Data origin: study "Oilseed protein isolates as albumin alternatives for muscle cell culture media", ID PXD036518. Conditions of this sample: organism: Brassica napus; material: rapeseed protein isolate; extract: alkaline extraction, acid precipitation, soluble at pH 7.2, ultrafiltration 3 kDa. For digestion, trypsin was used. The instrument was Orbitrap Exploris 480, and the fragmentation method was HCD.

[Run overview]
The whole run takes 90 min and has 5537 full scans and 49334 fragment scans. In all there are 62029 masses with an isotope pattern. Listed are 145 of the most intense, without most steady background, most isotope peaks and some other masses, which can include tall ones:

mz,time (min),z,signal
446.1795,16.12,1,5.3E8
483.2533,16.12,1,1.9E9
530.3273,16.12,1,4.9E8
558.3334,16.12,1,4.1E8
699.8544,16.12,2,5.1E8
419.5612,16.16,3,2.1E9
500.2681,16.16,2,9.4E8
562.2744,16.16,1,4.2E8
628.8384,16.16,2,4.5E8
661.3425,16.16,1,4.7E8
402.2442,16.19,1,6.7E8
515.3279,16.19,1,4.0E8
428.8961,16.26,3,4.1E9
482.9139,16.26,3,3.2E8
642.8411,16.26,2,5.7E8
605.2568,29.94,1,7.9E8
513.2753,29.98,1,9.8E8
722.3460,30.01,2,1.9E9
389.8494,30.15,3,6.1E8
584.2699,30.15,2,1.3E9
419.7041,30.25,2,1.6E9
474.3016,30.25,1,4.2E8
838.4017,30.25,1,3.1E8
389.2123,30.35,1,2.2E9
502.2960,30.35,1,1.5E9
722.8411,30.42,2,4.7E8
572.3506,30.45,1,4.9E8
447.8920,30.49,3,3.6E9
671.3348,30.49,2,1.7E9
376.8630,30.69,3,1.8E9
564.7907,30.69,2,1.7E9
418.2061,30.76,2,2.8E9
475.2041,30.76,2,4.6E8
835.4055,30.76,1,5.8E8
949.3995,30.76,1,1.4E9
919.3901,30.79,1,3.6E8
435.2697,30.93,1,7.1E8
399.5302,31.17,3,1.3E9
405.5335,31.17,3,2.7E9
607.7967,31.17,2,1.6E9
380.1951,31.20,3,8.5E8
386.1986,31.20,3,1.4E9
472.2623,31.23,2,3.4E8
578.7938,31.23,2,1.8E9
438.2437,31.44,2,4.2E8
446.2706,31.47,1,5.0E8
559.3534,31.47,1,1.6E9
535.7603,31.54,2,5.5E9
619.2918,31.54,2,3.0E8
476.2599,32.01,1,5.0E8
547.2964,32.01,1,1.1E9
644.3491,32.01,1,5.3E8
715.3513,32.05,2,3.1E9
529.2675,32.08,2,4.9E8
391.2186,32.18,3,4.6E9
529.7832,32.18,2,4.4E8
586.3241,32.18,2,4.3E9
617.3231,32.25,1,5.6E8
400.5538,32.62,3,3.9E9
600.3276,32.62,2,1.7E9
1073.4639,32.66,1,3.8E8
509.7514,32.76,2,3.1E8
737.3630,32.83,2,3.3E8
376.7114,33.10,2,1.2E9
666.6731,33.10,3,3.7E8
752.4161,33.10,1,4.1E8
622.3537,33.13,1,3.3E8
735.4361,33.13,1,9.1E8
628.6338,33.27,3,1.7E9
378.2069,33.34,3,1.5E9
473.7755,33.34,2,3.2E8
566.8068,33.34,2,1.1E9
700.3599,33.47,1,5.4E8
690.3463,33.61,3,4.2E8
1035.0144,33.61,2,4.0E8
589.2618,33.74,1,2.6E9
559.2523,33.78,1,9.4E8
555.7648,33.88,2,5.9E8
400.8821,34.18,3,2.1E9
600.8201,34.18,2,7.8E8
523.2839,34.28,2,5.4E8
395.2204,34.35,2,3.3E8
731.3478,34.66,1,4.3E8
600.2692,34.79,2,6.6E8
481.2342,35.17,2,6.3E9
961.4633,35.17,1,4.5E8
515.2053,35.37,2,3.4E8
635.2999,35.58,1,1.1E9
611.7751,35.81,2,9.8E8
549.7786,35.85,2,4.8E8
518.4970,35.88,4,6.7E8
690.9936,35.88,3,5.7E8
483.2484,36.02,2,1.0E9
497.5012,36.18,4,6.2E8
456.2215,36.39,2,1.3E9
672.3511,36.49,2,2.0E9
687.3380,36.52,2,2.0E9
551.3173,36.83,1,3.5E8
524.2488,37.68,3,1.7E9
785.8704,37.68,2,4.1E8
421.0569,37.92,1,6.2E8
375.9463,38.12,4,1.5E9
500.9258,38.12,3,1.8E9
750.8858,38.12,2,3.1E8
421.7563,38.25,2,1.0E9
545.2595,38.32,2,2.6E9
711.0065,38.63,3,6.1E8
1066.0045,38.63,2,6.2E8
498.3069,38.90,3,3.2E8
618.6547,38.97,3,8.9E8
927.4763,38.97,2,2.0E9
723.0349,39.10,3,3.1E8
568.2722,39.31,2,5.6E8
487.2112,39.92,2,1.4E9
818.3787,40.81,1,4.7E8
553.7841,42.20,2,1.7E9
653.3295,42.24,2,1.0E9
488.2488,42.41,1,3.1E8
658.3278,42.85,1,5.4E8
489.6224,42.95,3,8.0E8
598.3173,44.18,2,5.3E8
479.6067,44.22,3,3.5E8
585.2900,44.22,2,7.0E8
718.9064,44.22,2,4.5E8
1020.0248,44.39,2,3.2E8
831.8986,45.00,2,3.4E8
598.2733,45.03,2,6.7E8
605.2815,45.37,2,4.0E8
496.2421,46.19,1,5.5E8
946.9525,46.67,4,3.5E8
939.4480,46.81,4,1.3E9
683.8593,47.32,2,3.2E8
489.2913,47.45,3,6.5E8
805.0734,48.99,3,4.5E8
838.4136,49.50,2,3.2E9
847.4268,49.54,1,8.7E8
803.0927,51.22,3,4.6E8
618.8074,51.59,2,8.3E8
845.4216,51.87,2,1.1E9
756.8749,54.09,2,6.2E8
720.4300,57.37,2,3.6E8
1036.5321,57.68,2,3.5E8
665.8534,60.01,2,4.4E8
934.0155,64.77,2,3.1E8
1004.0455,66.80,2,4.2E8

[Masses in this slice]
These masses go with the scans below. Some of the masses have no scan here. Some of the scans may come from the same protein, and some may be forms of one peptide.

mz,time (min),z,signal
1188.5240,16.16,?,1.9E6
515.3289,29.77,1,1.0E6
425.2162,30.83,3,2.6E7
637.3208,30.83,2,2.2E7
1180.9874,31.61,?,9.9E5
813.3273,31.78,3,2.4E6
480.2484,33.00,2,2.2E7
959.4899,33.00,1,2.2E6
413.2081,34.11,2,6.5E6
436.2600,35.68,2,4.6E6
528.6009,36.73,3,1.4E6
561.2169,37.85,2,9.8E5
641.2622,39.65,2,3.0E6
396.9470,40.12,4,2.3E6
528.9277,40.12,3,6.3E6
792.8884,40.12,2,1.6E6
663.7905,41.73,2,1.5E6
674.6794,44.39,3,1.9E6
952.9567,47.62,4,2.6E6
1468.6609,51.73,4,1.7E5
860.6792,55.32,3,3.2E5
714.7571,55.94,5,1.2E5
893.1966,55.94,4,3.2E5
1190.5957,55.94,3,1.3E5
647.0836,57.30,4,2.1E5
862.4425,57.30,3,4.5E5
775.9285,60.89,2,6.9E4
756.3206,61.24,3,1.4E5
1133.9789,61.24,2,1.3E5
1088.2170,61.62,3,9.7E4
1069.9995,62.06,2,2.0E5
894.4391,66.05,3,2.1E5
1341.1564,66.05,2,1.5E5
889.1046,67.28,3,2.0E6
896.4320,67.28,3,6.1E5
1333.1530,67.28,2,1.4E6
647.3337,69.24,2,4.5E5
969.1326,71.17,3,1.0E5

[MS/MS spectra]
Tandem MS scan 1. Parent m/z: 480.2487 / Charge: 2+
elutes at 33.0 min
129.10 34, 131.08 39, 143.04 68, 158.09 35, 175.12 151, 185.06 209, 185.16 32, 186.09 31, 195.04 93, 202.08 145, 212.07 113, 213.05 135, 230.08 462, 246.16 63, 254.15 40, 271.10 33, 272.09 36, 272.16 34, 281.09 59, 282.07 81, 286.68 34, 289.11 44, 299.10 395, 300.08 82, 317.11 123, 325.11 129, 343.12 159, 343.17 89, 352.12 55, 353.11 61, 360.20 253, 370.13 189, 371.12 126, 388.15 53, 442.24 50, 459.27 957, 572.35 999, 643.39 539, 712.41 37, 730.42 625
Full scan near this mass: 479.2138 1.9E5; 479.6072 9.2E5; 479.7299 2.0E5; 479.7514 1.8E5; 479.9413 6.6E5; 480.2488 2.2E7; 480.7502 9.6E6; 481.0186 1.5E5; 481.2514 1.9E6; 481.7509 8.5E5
Shortlist:
* DNSAIVNAR | firm
Fragment assignments:
  572.35 y5
  459.27 y4
  730.42 y7
  643.39 y6
  230.08 b2
  299.10 b3-H2O
  360.20 y3
  370.13 b4-H2O
  175.12 y1
  202.08 a2
  213.05 b2-NH3
  371.12 b4-NH3
  317.11 b3
  212.07 b2-H2O
  343.17 y3-NH3
  300.08 b3-NH3
  246.16 y2
  388.15 b4
  442.24 y4-NH3
  289.11 a3
  254.15 int(SAI-H2O)
  712.41 y7-H2O
  158.09 y1-NH3
  272.16 int(SAI)
  286.68 y5 2+
  186.09 int(NA)

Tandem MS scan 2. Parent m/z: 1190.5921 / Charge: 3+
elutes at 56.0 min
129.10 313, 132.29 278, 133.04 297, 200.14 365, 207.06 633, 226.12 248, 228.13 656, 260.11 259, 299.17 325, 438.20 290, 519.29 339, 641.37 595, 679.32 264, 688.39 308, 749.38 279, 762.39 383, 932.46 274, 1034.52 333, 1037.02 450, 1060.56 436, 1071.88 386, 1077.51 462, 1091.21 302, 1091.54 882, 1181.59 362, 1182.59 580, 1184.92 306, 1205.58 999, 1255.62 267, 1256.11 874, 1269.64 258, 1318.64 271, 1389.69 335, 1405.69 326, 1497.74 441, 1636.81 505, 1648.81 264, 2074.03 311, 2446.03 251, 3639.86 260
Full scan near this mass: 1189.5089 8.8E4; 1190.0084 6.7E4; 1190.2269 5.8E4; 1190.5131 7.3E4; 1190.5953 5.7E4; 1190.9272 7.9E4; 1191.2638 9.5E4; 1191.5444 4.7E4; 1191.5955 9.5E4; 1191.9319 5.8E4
Shortlist:
* NLAPVHEGGGKPPQDPLSSAIDAHFGSLEELMQK | good
Fragment assignments:
  1091.54 y31 3+ M+1
  228.13 b2
  1037.02 y19 2+
  1497.74 b15
  1060.56 b11
  200.14 a2
  1181.59 y10
  519.29 y4
  1389.69 y12
  1034.52 y9
  299.17 b3
  129.10 y1-H2O
  1184.92 precursor-NH3 3+
  1091.21 y31 3+
  438.20 int(PPQD)
  749.38 b15 2+
  932.46 b10
  1318.64 y11
  1255.62 y23 2+

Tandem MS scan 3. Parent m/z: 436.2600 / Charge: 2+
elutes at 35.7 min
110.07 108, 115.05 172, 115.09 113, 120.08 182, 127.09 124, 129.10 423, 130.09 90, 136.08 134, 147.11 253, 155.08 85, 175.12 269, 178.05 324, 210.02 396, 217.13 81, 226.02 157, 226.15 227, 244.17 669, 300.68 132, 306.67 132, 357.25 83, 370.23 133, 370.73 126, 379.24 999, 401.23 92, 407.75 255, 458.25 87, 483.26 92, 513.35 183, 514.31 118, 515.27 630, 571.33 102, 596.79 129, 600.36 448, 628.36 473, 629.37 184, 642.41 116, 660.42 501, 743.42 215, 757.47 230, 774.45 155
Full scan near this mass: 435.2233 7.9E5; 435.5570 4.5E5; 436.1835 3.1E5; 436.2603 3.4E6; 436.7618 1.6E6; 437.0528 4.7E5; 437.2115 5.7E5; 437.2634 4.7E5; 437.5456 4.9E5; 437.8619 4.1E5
Shortlist:
* NPFRIPK | firm
Fragment assignments:
  379.24 y6 2+
  244.17 y2
  515.27 b4
  660.42 y5
  628.36 b5
  600.36 a5
  129.10 y1-H2O
  147.11 y1
  757.47 y6
  226.15 y2-H2O
  513.35 y4
  120.08 immonium F
  370.73 y6-NH3 2+
  514.31 int(PFRI)
  401.23 int(PFR)
  130.09 y1-NH3
  357.25 y3

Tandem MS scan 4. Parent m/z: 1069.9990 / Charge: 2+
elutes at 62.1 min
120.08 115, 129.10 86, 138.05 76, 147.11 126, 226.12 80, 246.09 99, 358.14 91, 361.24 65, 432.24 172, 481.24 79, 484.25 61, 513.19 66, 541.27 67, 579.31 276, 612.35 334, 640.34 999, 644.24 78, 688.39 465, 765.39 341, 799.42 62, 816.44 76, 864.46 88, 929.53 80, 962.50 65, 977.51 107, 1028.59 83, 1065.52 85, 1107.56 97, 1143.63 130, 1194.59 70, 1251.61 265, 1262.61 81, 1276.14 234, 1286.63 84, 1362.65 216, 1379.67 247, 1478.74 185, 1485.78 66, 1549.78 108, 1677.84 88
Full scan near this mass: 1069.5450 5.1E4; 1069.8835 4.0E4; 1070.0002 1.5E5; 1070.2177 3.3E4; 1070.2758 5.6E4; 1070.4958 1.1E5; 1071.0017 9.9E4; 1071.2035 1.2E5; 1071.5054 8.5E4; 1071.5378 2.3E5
Shortlist:
* MNSEGAAVQGSGWVWFGLDK | firm
Fragment assignments:
  765.39 y6
  579.31 y5
  1251.61 y11
  1379.67 y12
  1362.65 y12-NH3
  1478.74 y13
  432.24 y4
  147.11 y1
  120.08 immonium F
  1549.78 y14
  246.09 b2
  1107.56 y9
  864.46 y7
  1677.84 y16
  129.10 y1-H2O
  644.24 b7-NH3
  1194.59 y10

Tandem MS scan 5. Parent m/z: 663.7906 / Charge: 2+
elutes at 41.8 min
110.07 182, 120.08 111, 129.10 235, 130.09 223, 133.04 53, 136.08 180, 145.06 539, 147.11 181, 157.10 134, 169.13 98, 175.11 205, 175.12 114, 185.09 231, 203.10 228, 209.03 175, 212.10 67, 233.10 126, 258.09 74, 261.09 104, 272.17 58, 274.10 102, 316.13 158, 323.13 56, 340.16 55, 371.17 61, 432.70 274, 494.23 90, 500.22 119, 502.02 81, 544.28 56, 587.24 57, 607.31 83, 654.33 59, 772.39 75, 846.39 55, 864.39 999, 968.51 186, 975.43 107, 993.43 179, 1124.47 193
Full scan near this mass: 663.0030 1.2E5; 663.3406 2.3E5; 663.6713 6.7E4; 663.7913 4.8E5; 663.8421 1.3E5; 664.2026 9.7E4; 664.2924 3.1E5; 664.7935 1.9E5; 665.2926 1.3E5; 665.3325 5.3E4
Shortlist:
* TTMEPC[+57.0215]LESMK | firm
Fragment assignments:
  864.39 y7
  432.70 y7 2+
  129.10 y1-H2O
  185.09 b2-H2O
  203.10 b2
  130.09 y1-NH3
  175.11 a2
  1124.47 y9
  147.11 y1
  993.43 y8
  316.13 b3-H2O
  233.10 int(TM)
  500.22 int(EPC[+57.0215]L)
  975.43 y8-H2O
  261.09 int(ME)
  494.23 y4
  607.31 y5
  258.09 int(PC[+57.0215])
  371.17 int(PC[+57.0215]L)
  587.24 int(PC[+57.0215]LES)
  846.39 y7-H2O
  133.04 immonium C(cam)

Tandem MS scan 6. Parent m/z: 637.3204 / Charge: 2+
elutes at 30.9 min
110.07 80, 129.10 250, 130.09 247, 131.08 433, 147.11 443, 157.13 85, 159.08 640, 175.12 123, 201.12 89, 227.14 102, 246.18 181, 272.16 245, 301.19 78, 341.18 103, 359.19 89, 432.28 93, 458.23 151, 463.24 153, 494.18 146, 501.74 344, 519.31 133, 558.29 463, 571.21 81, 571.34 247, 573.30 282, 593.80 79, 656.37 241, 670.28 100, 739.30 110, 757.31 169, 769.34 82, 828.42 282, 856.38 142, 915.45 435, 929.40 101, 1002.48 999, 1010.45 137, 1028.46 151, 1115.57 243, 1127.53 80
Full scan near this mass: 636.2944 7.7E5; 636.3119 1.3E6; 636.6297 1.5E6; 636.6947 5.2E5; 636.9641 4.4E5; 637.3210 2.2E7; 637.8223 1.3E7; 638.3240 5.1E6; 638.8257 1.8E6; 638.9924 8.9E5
Shortlist:
* SALSSGDHSSVVK | firm
Fragment assignments:
  1002.48 y10
  159.08 b2
  558.29 y11 2+
  147.11 y1
  915.45 y9
  131.08 a2
  501.74 y10 2+
  828.42 y8
  129.10 y1-H2O
  130.09 y1-NH3
  272.16 b3
  1115.57 y11
  656.37 y6
  246.18 y2
  1028.46 b11
  458.23 y9 2+
  1010.45 b11-H2O
  519.31 y5
  341.18 b4-H2O
  929.40 b10
  432.28 y4
  359.19 b4
  201.12 int(LS)
  1127.53 b12
  110.07 immonium H
  593.80 y12 2+

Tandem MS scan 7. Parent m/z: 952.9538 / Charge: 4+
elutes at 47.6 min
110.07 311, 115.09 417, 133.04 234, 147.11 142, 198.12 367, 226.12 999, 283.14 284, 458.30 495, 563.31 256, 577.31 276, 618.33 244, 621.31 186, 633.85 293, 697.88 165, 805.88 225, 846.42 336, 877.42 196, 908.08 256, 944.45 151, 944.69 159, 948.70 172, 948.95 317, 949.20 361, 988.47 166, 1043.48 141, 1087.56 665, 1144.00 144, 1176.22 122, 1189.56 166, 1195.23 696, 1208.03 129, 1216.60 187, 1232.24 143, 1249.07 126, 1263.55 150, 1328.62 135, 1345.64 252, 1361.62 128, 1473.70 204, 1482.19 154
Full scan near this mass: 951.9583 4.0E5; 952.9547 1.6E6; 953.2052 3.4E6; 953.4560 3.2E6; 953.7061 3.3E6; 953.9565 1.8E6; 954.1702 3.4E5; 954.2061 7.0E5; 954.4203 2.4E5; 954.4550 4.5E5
Shortlist: unidentified

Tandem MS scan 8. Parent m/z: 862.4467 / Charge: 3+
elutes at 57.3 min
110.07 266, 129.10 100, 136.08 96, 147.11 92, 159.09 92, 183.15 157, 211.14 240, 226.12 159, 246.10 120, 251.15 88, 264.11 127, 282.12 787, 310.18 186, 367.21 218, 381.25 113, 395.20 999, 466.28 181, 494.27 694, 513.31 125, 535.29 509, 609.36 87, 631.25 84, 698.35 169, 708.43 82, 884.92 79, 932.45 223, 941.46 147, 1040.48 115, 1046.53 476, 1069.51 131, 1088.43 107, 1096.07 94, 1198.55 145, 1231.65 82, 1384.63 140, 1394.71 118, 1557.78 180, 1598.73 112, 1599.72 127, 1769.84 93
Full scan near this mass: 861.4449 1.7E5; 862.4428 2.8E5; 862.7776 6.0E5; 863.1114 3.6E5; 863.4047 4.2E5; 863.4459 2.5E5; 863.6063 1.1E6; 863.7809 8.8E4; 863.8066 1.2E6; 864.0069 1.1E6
Shortlist:
* GSHLVPLIGIDVWEHAYYPQYK | firm
Fragment assignments:
  395.20 b4
  282.12 b3
  494.27 b5
  535.29 y4
  1046.53 y17 2+
  110.07 immonium H
  211.14 int(PL)
  932.45 y7
  367.21 a4
  310.18 y2
  466.28 a5
  698.35 y5
  226.12 int(PQ)
  183.15 int(PL-CO)
  941.46 y15 2+
  1198.55 y9
  1384.63 y10
  1069.51 y8
  1599.72 y12 M+1
  264.11 b3-H2O
  381.25 int(PLIG)
  1598.73 y12
  129.10 y1-H2O
  136.08 immonium Y
  1096.07 y18 2+
  159.09 immonium W
  147.11 y1
  251.15 int(HL)
  609.36 int(PLIGID)
  884.92 y14 2+

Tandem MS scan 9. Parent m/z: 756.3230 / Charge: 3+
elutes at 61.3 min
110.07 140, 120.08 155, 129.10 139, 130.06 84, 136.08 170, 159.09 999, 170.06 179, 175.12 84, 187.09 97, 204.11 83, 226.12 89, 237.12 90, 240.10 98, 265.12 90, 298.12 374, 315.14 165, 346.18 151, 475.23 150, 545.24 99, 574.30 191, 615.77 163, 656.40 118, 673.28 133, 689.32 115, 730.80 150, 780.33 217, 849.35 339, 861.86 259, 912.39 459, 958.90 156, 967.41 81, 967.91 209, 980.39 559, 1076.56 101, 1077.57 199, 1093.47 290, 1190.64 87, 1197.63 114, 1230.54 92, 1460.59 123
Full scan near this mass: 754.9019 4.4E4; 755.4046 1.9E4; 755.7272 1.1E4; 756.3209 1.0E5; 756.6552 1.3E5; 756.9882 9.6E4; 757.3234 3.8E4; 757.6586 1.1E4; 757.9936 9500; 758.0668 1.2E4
Shortlist:
* [+42.0106]-SWQTYVDDHLMC[+57.0215]DVEGNR | firm
Fragment assignments:
  159.09 immonium W
  980.39 y8
  912.39 y15 2+
  298.12 b2-H2O
  849.35 y7
  1093.47 y9
  861.86 y14 2+
  780.33 y13 2+
  967.91 y16-NH3 2+
  574.30 y5
  136.08 immonium Y
  315.14 int(WQ)
  615.77 y10 2+
  346.18 y3
  730.80 y12 2+
  475.23 y4
  110.07 immonium H
  673.28 y11 2+
  1460.59 y12
  689.32 y6
  545.24 b4
  1230.54 y10
  237.12 int(TY-CO)
  265.12 int(TY)
  175.12 y1
  967.41 y16-H2O 2+

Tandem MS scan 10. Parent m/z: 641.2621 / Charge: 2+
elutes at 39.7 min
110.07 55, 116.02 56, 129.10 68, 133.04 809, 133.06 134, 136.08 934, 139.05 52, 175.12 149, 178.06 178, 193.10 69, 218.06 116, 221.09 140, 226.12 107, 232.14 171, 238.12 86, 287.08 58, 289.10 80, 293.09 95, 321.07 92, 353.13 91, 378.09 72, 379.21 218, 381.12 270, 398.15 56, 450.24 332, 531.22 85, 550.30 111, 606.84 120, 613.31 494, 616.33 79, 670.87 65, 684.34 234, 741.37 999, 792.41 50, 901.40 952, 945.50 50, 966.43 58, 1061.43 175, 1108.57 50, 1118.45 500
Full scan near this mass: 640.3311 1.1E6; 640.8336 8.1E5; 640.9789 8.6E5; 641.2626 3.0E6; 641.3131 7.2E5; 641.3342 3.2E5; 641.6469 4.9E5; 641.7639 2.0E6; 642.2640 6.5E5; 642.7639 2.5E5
Shortlist:
* YGC[+57.0215]C[+57.0215]GAYAFGR | firm
Fragment assignments:
  741.37 y7
  901.40 y8
  136.08 immonium Y
  133.04 immonium C(cam)
  1118.45 y10
  613.31 y5
  450.24 y4
  381.12 b3
  684.34 y6
  379.21 y3
  1061.43 y9
  232.14 y2
  175.12 y1
  221.09 b2
  218.06 int(GC[+57.0215])
  321.07 int(C[+57.0215]C[+57.0215])
  353.13 a3
  531.22 y9 2+
  289.10 int(C[+57.0215]GA)
  378.09 int(GC[+57.0215]C[+57.0215])
  193.10 a2

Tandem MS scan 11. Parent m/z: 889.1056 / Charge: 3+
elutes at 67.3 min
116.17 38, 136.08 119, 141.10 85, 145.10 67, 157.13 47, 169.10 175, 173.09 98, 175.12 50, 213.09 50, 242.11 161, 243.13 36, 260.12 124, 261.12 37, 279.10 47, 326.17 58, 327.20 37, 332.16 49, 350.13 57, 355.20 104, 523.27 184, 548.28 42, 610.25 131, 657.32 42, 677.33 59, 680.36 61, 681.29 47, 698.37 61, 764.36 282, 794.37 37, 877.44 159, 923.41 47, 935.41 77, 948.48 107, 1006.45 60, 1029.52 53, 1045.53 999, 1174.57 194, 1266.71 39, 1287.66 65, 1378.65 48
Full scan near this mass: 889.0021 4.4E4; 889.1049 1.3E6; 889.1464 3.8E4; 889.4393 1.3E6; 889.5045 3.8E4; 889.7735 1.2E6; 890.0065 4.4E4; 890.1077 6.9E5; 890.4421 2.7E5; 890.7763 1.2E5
Shortlist:
* TASLPDLPYAYDALEPAISEEIMR | firm
Fragment assignments:
  1045.53 y9
  764.36 y6
  1174.57 y10
  523.27 y9 2+
  169.10 int(PA)
  242.11 b3-H2O
  877.44 y7
  610.25 int(PYAYD)
  260.12 b3
  136.08 immonium Y
  948.48 y8
  355.20 b4-H2O
  173.09 b2
  141.10 int(PA-CO)
  145.10 a2
  1287.66 y11
  680.36 b7-H2O
  698.37 b7
  677.33 y5
  326.17 int(LPD)
  350.13 int(AYD)
  1029.52 b10
  175.12 y1
  213.09 int(PD)
  332.16 int(PYA)
  1378.65 b13
  681.29 int(PYAYDA)
  279.10 int(YD)
  548.28 y4
  657.32 int(PDLPYA)
  261.12 int(PY)
  243.13 int(LE)

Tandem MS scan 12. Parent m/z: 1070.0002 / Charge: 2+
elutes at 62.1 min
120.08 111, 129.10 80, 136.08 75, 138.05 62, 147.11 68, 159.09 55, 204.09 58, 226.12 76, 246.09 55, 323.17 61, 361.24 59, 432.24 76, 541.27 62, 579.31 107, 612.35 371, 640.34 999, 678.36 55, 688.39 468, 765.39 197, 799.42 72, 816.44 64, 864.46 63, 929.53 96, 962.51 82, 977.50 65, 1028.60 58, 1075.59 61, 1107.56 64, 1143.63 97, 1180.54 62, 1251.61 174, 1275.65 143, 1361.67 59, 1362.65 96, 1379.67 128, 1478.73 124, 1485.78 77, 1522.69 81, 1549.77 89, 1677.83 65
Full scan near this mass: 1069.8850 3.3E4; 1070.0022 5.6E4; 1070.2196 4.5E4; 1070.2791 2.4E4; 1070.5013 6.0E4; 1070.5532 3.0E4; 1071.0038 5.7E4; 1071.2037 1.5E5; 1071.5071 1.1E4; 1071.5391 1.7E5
Same precursor as scan 4 and at about the same time. Recurring here: that scan's y6, y7, y9, y11, y12, y13, y14 and y16.
Shortlist:
* MNSEGAAVQGSGWVWFGLDK | firm
Fragment assignments:
  765.39 y6
  1251.61 y11
  1379.67 y12
  1478.73 y13
  120.08 immonium F
  579.31 y5
  1362.65 y12-NH3
  1549.77 y14
  129.10 y1-H2O
  432.24 y4
  147.11 y1
  1677.83 y16
  1107.56 y9
  864.46 y7
  1361.67 y12-H2O
  246.09 b2
  159.09 immonium W

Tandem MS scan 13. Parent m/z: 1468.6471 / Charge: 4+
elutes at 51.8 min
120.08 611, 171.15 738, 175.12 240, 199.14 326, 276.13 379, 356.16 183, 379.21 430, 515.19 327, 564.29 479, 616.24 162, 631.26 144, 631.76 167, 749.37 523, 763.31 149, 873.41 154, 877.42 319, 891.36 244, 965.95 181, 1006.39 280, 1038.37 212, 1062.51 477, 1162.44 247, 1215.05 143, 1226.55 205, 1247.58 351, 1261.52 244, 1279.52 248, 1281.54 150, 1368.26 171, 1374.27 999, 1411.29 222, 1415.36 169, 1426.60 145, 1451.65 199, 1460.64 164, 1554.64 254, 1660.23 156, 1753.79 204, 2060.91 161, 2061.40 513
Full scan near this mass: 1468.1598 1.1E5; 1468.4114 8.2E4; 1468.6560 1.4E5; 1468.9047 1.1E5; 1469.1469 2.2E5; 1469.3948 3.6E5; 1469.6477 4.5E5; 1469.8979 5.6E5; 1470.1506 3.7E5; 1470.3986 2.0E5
Shortlist: unassigned

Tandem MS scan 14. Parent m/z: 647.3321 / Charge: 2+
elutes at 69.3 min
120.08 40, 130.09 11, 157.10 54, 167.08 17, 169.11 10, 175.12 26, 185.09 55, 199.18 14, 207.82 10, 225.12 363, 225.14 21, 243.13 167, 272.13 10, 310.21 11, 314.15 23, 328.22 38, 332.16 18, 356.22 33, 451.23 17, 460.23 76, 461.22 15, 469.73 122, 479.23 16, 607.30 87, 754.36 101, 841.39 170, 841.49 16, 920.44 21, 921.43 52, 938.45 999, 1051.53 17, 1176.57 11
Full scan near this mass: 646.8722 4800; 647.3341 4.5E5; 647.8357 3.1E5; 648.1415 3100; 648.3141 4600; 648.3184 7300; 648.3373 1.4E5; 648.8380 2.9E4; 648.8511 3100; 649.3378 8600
Shortlist:
* [+42.0106]-SLIPSFFGNNR | firm
Fragment assignments:
  938.45 y8
  225.12 b2-H2O
  841.39 y7
  243.13 b2
  469.73 y8 2+
  754.36 y6
  607.30 y5
  460.23 y4
  185.09 int(PS)
  157.10 int(PS-CO)
  921.43 y8-NH3
  120.08 immonium F
  328.22 a3
  356.22 b3
  175.12 y1
  314.15 int(PSF-H2O)
  920.44 y8-H2O
  332.16 int(PSF)
  1051.53 y9
  167.08 int(PS-H2O)
  479.23 int(PSFF)
  272.13 y2-NH3

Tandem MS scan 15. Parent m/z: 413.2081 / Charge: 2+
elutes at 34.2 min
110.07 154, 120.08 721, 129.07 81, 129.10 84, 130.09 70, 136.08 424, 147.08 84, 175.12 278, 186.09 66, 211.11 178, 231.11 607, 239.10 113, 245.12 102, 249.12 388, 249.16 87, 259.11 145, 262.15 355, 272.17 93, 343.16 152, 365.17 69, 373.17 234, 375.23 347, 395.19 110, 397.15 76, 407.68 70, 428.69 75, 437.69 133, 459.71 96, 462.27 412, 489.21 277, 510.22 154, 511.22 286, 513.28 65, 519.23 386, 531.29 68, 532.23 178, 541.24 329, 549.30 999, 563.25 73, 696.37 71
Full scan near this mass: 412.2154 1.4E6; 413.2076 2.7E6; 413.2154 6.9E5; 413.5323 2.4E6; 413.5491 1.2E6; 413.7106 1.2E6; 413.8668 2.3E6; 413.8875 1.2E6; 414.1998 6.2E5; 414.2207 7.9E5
Shortlist:
* EFSSLSR | firm
Fragment assignments:
  549.30 y5
  120.08 immonium F
  462.27 y4
  249.12 a2
  262.15 y2
  375.23 y3
  175.12 y1
  259.11 b2-H2O
  245.12 y2-NH3
  696.37 y6
  531.29 y5-H2O

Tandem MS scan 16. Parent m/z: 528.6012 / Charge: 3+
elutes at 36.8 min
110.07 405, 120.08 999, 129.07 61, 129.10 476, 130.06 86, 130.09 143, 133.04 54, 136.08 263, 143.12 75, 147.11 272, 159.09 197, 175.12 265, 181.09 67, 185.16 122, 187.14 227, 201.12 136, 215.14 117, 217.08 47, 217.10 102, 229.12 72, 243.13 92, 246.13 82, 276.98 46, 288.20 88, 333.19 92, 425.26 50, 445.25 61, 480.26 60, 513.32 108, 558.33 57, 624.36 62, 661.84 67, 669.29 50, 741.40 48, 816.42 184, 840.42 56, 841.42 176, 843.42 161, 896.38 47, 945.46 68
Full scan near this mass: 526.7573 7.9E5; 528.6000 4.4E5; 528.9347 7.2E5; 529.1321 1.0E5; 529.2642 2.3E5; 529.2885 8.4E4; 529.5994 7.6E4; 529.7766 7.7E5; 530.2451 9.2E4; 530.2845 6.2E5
Shortlist:
* FNGGGHVNHAIFWK | fair
Fragment assignments:
  120.08 immonium F
  129.10 y1-H2O
  110.07 immonium H
  147.11 y1
  159.09 immonium W
  130.09 y1-NH3
  333.19 y2
  661.84 y12 2+
  480.26 y3

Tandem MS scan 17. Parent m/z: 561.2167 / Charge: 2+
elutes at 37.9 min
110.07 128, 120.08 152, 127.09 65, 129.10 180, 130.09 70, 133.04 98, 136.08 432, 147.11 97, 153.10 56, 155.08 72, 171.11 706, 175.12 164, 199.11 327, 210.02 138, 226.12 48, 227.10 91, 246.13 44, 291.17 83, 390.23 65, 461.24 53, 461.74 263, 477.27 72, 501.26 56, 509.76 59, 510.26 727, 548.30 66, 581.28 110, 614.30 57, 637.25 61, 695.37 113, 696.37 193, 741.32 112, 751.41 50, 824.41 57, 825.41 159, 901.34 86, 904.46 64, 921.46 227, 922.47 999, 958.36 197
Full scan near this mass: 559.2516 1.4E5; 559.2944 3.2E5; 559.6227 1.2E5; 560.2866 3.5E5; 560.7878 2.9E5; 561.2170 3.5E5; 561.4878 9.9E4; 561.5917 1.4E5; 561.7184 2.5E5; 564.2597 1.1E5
Shortlist:
* YGC[+57.0215]C[+57.0215]GYWR | firm
Fragment assignments:
  136.08 immonium Y
  958.36 y7
  175.12 y1
  741.32 y5
  581.28 y4
  133.04 immonium C(cam)
  901.34 y6
Another precursor seems to contribute: TPPEFASVGSK (2+), giving y1 147.11, b2 199.11, y3 291.17, y4 390.23, y5 477.27, y6 548.30, y7 695.37, y8 824.41, y9 921.46

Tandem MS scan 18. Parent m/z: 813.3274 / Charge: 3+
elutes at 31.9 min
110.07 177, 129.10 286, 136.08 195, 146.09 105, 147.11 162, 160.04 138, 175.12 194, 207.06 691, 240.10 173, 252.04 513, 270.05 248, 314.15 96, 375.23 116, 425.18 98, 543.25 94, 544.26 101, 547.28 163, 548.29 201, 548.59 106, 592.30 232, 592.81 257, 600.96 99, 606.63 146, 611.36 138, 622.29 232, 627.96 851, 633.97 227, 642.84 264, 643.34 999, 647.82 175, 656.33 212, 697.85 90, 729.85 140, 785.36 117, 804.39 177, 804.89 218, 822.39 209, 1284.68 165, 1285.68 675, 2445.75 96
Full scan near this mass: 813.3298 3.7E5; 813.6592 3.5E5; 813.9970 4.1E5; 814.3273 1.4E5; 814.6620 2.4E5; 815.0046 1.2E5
Shortlist: not identified

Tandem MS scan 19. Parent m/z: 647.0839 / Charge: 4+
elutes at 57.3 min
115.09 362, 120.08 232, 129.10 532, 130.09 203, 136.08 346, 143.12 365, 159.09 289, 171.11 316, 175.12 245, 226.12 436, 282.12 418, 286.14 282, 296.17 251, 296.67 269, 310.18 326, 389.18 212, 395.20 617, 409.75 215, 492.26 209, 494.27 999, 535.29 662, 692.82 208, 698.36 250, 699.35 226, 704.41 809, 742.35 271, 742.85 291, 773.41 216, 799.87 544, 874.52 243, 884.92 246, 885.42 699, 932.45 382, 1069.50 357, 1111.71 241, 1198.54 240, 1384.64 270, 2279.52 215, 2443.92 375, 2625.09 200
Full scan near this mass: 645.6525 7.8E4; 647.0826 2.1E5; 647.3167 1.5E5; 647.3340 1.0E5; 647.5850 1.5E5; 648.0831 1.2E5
The same neutral mass as scan 8, at another charge and at about the same time. Recurring here: that scan's y2, y4, y5, y7, y8, y9, y10 and y14 2+.
Shortlist:
* GSHLVPLIGIDVWEHAYYPQYK | firm
Fragment assignments:
  494.27 b5
  704.41 b7
  535.29 y4
  395.20 b4
  799.87 y12 2+
  129.10 y1-H2O
  226.12 int(PQ)
  282.12 b3
  932.45 y7
  143.12 int(IG-CO)
  1069.50 y8
  136.08 immonium Y
  310.18 y2
  171.11 int(IG)
  742.85 y11 2+ M+1
  159.09 immonium W
  286.14 int(GID)
  742.35 y11 2+
  1384.64 y10
  296.17 b6 2+
  698.36 y5
  884.92 y14 2+
  874.52 b9
  1198.54 y9
  389.18 int(YPQ)
  692.82 y10 2+
  130.09 y1-NH3

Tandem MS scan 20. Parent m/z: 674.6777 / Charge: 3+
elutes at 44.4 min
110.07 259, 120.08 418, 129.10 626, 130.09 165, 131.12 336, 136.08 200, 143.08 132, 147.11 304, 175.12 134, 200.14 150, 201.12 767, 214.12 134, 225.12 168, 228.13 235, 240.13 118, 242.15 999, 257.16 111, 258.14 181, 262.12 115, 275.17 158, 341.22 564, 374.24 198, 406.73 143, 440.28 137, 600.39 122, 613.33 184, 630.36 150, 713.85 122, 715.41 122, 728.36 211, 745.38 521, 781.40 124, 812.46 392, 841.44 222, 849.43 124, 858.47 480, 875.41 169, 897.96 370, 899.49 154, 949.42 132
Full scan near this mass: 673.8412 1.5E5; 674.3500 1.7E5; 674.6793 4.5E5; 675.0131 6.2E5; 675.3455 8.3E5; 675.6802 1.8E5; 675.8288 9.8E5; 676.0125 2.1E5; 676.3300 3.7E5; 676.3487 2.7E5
Shortlist:
* VGAIM[+15.9949]GIGIAYAGSQNDQIK | speculative
* QLVVSEDPKLYSPSSM[+15.9949]PK isolated at M+1 | speculative
More than one sequence is compatible with the scan.
Fragment assignments, assuming the first:
  242.15 int(GAI)
  129.10 a2
  341.22 b4
  745.38 y6
  897.96 y17 2+
  147.11 y1
  228.13 b3
  728.36 y6-NH3
  136.08 immonium Y
  130.09 y1-NH3
  899.49 b10
  200.14 a3

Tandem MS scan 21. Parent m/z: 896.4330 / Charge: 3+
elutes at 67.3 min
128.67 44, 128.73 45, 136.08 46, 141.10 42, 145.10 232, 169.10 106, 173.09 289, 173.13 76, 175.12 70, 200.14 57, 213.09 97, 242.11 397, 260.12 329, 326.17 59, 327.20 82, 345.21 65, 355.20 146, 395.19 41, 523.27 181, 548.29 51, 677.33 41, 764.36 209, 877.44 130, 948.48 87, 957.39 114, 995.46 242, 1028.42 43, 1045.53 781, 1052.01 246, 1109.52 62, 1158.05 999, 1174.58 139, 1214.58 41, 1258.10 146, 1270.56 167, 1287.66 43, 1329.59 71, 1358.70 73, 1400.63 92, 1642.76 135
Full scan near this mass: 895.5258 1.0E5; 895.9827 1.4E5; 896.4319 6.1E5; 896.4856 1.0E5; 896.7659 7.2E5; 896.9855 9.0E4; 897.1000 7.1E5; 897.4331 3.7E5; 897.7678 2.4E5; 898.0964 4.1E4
Shortlist: none found

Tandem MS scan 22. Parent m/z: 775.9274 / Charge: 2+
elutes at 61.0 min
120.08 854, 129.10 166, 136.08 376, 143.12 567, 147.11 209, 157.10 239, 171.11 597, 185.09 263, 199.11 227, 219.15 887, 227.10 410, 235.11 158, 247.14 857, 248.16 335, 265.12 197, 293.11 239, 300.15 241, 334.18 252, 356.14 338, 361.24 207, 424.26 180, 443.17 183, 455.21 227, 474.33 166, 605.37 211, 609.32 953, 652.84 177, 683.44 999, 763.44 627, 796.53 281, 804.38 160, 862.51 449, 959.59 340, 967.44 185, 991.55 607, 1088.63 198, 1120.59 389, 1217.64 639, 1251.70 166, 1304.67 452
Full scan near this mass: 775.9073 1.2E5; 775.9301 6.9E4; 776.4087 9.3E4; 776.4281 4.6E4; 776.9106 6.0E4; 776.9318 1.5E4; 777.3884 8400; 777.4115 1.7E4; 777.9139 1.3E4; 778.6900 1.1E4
Shortlist:
* GLEYEYIPVNLLK | tentative
* GIEYEYIPVNLLK | tentative
These differ only by I and L, which have the same mass.
Fragment assignments, assuming the first:
  683.44 y6
  171.11 b2
  143.12 a2
  136.08 immonium Y
  959.59 y8
  796.53 y7
  300.15 b3
  147.11 y1
  1088.63 y9
  424.26 int(IPVN)
  1251.70 y10
  129.10 y1-H2O
Another precursor seems to contribute: VFSPEEVSAMILTK (2+), giving b2 247.14, y2 248.16, b3 334.18, y3 361.24, y4 474.33, y5 605.37, y7 763.44, y8 862.51, y9 991.55, y10 1120.59, y11 1217.64, y12 1304.67

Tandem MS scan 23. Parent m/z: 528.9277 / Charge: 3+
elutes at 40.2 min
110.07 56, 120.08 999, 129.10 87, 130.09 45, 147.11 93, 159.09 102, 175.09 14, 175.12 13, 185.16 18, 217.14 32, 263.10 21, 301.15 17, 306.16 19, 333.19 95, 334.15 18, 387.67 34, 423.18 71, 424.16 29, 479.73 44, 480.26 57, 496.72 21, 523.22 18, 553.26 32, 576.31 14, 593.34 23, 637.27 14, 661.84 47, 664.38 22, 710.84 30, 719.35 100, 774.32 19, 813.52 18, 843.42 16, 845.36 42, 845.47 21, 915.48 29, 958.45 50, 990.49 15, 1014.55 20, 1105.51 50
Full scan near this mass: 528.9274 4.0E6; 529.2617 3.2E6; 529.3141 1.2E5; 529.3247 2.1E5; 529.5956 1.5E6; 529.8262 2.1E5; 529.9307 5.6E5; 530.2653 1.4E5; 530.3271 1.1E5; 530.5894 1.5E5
Shortlist:
* FN[+0.9840]GGGHVNHAIFWK | firm
Fragment assignments:
  120.08 immonium F
  159.09 immonium W
  719.35 y13 2+
  333.19 y2
  147.11 y1
  129.10 y1-H2O
  480.26 y3
  110.07 immonium H
  1105.51 b11
  661.84 y12 2+
  130.09 y1-NH3
  553.26 b11 2+
  915.48 y7
  593.34 y4
  664.38 y5
  263.10 b2
  496.72 b10 2+
  1014.55 y8
  306.16 int(FW-CO)
  334.15 int(FW)
  576.31 y9 2+

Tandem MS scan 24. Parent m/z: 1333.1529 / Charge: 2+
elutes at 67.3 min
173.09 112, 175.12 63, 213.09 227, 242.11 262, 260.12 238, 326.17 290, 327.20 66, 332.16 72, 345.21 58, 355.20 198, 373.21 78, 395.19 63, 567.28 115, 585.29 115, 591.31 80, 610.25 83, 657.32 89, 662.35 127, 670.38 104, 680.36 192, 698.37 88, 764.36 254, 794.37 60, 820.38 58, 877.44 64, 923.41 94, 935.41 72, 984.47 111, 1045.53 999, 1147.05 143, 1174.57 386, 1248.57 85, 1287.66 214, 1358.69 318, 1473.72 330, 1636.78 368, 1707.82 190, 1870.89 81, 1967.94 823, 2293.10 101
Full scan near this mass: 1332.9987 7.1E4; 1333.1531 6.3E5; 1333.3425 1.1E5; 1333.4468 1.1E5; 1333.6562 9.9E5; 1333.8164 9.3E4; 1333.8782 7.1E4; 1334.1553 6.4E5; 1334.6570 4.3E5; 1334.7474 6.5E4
Same neutral mass as scan 11, at another charge and at about the same time. Recurring here: scan 11's b3, b7, y1, y6, y7, y9, y10 and y11.
Shortlist:
* TASLPDLPYAYDALEPAISEEIMR | firm
Fragment assignments:
  1045.53 y9
  1967.94 y17
  1174.57 y10
  1636.78 y14
  1473.72 y13
  1358.69 y12
  326.17 int(LPD)
  242.11 b3-H2O
  764.36 y6
  260.12 b3
  213.09 int(PD)
  1287.66 y11
  355.20 b4-H2O
  680.36 b7-H2O
  1707.82 y15
  1147.05 y20 2+
  567.28 b6-H2O
  585.29 b6
  173.09 b2
  984.47 y17 2+
  670.38 a7
  2293.10 y20
  657.32 int(PDLPYA)
  698.37 b7
  610.25 int(PYAYD)
  1870.89 y16
  373.21 b4
  332.16 int(PYA)
  877.44 y7
  175.12 y1
  345.21 a4

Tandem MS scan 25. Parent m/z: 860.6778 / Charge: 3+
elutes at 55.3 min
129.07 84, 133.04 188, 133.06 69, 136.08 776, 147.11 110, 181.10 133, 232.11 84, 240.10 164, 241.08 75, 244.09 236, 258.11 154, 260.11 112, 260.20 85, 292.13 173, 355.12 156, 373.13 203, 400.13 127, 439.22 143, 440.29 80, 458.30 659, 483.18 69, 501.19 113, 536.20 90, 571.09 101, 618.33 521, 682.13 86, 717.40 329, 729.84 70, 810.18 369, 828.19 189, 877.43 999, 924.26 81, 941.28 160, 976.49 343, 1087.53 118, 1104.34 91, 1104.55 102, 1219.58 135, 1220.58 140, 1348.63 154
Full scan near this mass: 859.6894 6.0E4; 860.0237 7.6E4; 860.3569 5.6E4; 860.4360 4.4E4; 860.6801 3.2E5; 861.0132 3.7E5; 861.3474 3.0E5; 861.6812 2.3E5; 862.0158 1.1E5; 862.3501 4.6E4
Shortlist: unassigned

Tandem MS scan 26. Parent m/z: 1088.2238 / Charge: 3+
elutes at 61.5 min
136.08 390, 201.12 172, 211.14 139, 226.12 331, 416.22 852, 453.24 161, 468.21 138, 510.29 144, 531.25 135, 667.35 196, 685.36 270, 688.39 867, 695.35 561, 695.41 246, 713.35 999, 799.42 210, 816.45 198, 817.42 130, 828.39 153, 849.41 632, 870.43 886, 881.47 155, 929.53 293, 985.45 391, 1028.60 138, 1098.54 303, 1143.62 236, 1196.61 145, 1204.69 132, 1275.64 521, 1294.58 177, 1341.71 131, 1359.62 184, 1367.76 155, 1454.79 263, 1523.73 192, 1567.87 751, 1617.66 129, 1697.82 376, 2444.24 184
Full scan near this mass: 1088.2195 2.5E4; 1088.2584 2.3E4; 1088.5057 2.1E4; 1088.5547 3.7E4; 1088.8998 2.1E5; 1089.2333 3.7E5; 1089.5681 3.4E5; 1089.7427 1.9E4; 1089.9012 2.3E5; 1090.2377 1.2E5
Shortlist: unidentified

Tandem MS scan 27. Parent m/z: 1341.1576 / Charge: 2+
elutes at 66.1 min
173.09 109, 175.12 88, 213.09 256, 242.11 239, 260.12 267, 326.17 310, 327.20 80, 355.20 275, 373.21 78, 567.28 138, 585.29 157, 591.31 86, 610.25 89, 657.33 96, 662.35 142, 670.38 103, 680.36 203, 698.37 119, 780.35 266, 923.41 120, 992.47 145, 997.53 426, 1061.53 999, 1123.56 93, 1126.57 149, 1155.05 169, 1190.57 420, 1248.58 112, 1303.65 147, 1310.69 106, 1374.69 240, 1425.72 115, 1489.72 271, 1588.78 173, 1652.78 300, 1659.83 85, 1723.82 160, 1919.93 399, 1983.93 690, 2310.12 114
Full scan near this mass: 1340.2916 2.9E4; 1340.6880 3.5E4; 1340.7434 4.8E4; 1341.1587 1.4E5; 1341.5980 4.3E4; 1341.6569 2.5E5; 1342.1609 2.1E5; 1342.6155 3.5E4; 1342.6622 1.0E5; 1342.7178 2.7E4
Relative to scan 11, the neutral mass is about 16.01 Da heavier. The peaks in common include scan 11's b2, b3, b7 and y1. Shifted by that mass: scan 11's y6 to 780.35, y9 to 1061.53, y10 to 1190.57, y11 to 1303.65.
Shortlist:
* TASLPDLPYAYDALEPAISEEIM[+15.9949]R | firm
Fragment assignments:
  1061.53 y9
  1983.93 y17
  997.53 y9-CH4SO
  1190.57 y10
  1919.93 y17-CH4SO
  326.17 int(LPD)
  1652.78 y14
  355.20 b4-H2O
  1489.72 y13
  260.12 b3
  780.35 y6
  213.09 int(PD)
  1374.69 y12
  242.11 b3-H2O
  680.36 b7-H2O
  1588.78 y14-CH4SO
  1155.05 y20 2+
  1723.82 y15
  585.29 b6
  1126.57 y10-CH4SO
  1303.65 y11
  992.47 y17 2+
  567.28 b6-H2O
  698.37 b7
  1425.72 y13-CH4SO
  173.09 b2
  1310.69 y12-CH4SO
  670.38 a7
  657.33 int(PDLPYA)
  610.25 int(PYAYD)
  175.12 y1
  1659.83 y15-CH4SO
  373.21 b4

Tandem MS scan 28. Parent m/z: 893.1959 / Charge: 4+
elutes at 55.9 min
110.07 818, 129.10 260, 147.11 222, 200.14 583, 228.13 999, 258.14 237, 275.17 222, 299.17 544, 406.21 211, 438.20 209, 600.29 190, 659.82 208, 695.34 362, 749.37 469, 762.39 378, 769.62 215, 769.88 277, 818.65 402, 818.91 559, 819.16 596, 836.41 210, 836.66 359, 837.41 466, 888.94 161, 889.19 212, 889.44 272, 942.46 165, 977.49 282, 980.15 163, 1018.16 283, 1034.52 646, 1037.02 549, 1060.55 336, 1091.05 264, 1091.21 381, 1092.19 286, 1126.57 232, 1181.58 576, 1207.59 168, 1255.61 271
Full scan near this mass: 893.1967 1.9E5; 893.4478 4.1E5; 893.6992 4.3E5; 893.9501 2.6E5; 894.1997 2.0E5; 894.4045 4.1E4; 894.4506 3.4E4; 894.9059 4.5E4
The same neutral mass as scan 2, at another charge and at about the same time. The peaks in common include that scan's b3, b11, b15 2+, y9, y10, y19 2+, y23 2+ and y31 3+.
Shortlist:
* NLAPVHEGGGKPPQDPLSSAIDAHFGSLEELMQK | good
Fragment assignments:
  228.13 b2
  110.07 immonium H
  1034.52 y9
  819.16 y31 4+ M+2
  200.14 a2
  1181.58 y10
  818.91 y31 4+ M+1
  1037.02 y19 2+
  299.17 b3
  749.37 b15 2+
  837.41 y23 3+
  818.65 y31 4+
  1091.21 y31 3+
  695.34 y12 2+
  836.66 y32 4+ M+1
  1060.55 b11
  977.49 y8
  889.44 b18-NH3 2+
  1255.61 y23 2+
  1091.05 b22 2+
  129.10 y1-H2O
  258.14 y2-NH3
  1126.57 b23 2+
  147.11 y1
  275.17 y2
  889.19 precursor-NH3 4+ M+1
  406.21 y3
  836.41 y32 4+
  438.20 int(PPQD)
  659.82 y11 2+
  980.15 y28 3+
  888.94 precursor-NH3 4+

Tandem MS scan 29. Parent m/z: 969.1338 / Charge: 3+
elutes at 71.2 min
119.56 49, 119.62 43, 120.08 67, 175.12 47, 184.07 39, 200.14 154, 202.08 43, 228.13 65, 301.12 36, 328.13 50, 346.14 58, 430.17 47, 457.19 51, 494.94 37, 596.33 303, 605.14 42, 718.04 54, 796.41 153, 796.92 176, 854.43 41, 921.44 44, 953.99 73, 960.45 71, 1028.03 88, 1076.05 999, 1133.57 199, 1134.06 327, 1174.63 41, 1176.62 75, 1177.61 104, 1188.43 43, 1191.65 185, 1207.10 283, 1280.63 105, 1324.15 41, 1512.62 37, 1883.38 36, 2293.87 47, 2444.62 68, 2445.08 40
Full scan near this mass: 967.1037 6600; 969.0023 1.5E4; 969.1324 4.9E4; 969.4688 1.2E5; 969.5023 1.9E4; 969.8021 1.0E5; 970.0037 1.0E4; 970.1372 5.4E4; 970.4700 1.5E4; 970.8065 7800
Shortlist:
* GSNSFFDPFSLDVWDPLREFSSLSR | good
Fragment assignments:
  1076.05 y18 2+
  1134.06 y19 2+ M+1
  596.33 y10 2+
  1207.10 y20 2+
  1133.57 y19 2+
  1191.65 y10
  796.92 y13 2+ M+1
  796.41 y13 2+
  1280.63 y21 2+
  953.99 y16 2+
  120.08 immonium F
  346.14 b4
  328.13 b4-H2O
  175.12 y1
  202.08 int(SN)
  1174.63 y10-NH3
  1324.15 y22 2+
  184.07 int(SN-H2O)

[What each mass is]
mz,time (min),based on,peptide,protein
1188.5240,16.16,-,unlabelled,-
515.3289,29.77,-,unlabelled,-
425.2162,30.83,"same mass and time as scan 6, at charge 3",SALSSGDHSSVVK,Superoxide dismutase (A0A078GPU8)
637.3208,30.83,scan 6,SALSSGDHSSVVK,Superoxide dismutase (A0A078GPU8)
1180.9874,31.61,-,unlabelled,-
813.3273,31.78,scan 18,unlabelled,-
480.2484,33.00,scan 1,DNSAIVNAR,SHSP domain-containing protein (A0ABQ8A1T3)
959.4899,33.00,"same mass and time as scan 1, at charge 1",DNSAIVNAR,SHSP domain-containing protein (A0ABQ8A1T3)
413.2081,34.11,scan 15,EFSSLSR,SHSP domain-containing protein (A0ABQ8A1T3)
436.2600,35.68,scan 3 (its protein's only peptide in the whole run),NPFRIPK,Protein SEMI-ROLLED LEAF 2 (A0A1U8LK40) (rests on one peptide)
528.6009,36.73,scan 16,FNGGGHVNHAIFWK (uncertain),"Superoxide dismutase (A0A078GPU8), if the peptide is right"
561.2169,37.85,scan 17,YGC[+57.0215]C[+57.0215]GYWR,hypothetical protein (A0A816I5R8)
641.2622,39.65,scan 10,YGC[+57.0215]C[+57.0215]GAYAFGR,hypothetical protein (A0A816I5R8)
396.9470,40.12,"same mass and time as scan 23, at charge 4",FN[+0.9840]GGGHVNHAIFWK,Superoxide dismutase (A0A078GPU8)
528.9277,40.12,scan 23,FN[+0.9840]GGGHVNHAIFWK,Superoxide dismutase (A0A078GPU8)
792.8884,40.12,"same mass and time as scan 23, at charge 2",FN[+0.9840]GGGHVNHAIFWK,Superoxide dismutase (A0A078GPU8)
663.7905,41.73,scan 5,TTMEPC[+57.0215]LESMK,Superoxide dismutase (A0A078GPU8)
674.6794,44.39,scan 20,VGAIM[+15.9949]GIGIAYAGSQNDQIK (only a guess),-
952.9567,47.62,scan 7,unlabelled,-
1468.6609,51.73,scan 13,unlabelled,-
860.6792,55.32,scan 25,unlabelled,-
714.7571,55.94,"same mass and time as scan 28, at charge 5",NLAPVHEGGGKPPQDPLSSAIDAHFGSLEELMQK,Superoxide dismutase (A0A078GPU8)
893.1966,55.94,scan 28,NLAPVHEGGGKPPQDPLSSAIDAHFGSLEELMQK,Superoxide dismutase (A0A078GPU8)
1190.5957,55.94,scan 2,NLAPVHEGGGKPPQDPLSSAIDAHFGSLEELMQK,Superoxide dismutase (A0A078GPU8)
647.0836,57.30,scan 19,GSHLVPLIGIDVWEHAYYPQYK,Superoxide dismutase (A0A078GPU8)
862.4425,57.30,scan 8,GSHLVPLIGIDVWEHAYYPQYK,Superoxide dismutase (A0A078GPU8)
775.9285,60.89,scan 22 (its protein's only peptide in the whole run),GLEYEYIPVNLLK (I or L uncertain),glutathione transferase (A0ABQ8D4V1) (rests on one peptide)
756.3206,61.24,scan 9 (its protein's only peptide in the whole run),[+42.0106]-SWQTYVDDHLMC[+57.0215]DVEGNR,Profilin (A0ABQ8BPH1) (rests on one peptide)
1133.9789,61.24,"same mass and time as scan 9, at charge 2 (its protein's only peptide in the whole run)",[+42.0106]-SWQTYVDDHLMC[+57.0215]DVEGNR,Profilin (A0ABQ8BPH1) (rests on one peptide)
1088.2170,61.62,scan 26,unlabelled,-
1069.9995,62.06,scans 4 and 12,MNSEGAAVQGSGWVWFGLDK,Superoxide dismutase (A0A078GPU8)
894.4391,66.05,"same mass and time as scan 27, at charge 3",TASLPDLPYAYDALEPAISEEIM[+15.9949]R,Superoxide dismutase (A0A078GPU8)
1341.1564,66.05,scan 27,TASLPDLPYAYDALEPAISEEIM[+15.9949]R,Superoxide dismutase (A0A078GPU8)
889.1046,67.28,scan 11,TASLPDLPYAYDALEPAISEEIMR,Superoxide dismutase (A0A078GPU8)
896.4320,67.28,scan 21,unlabelled,-
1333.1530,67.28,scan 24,TASLPDLPYAYDALEPAISEEIMR,Superoxide dismutase (A0A078GPU8)
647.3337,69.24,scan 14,[+42.0106]-SLIPSFFGNNR,SHSP domain-containing protein (A0ABQ8A1T3)
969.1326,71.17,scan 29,GSNSFFDPFSLDVWDPLREFSSLSR,SHSP domain-containing protein (A0ABQ8A1T3)

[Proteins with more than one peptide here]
- Scans 1, 14, 15 and 29: 4 peptides of SHSP domain-containing protein (HID58_062524, A0ABQ8A1T3). These scans cover residues 134-144 and 146-179 of its 285 residues.
- Scans 2, 4, 5, 6, 8, 11, 12, 19, 23, 24, 27 and 28: 7 peptides of Superoxide dismutase (BnaA09g35800D, A0A078GPU8). These scans cover residues 10-44, 67-79, 86-153 and 173-194 of its 227 residues. Scan 16 may belong here too.
- Scans 10 and 17: 2 peptides of hypothetical protein (DARMORV10_C03P27640.1, A0A816I5R8). These scans cover residues 55-65 and 134-141 of its 201 residues.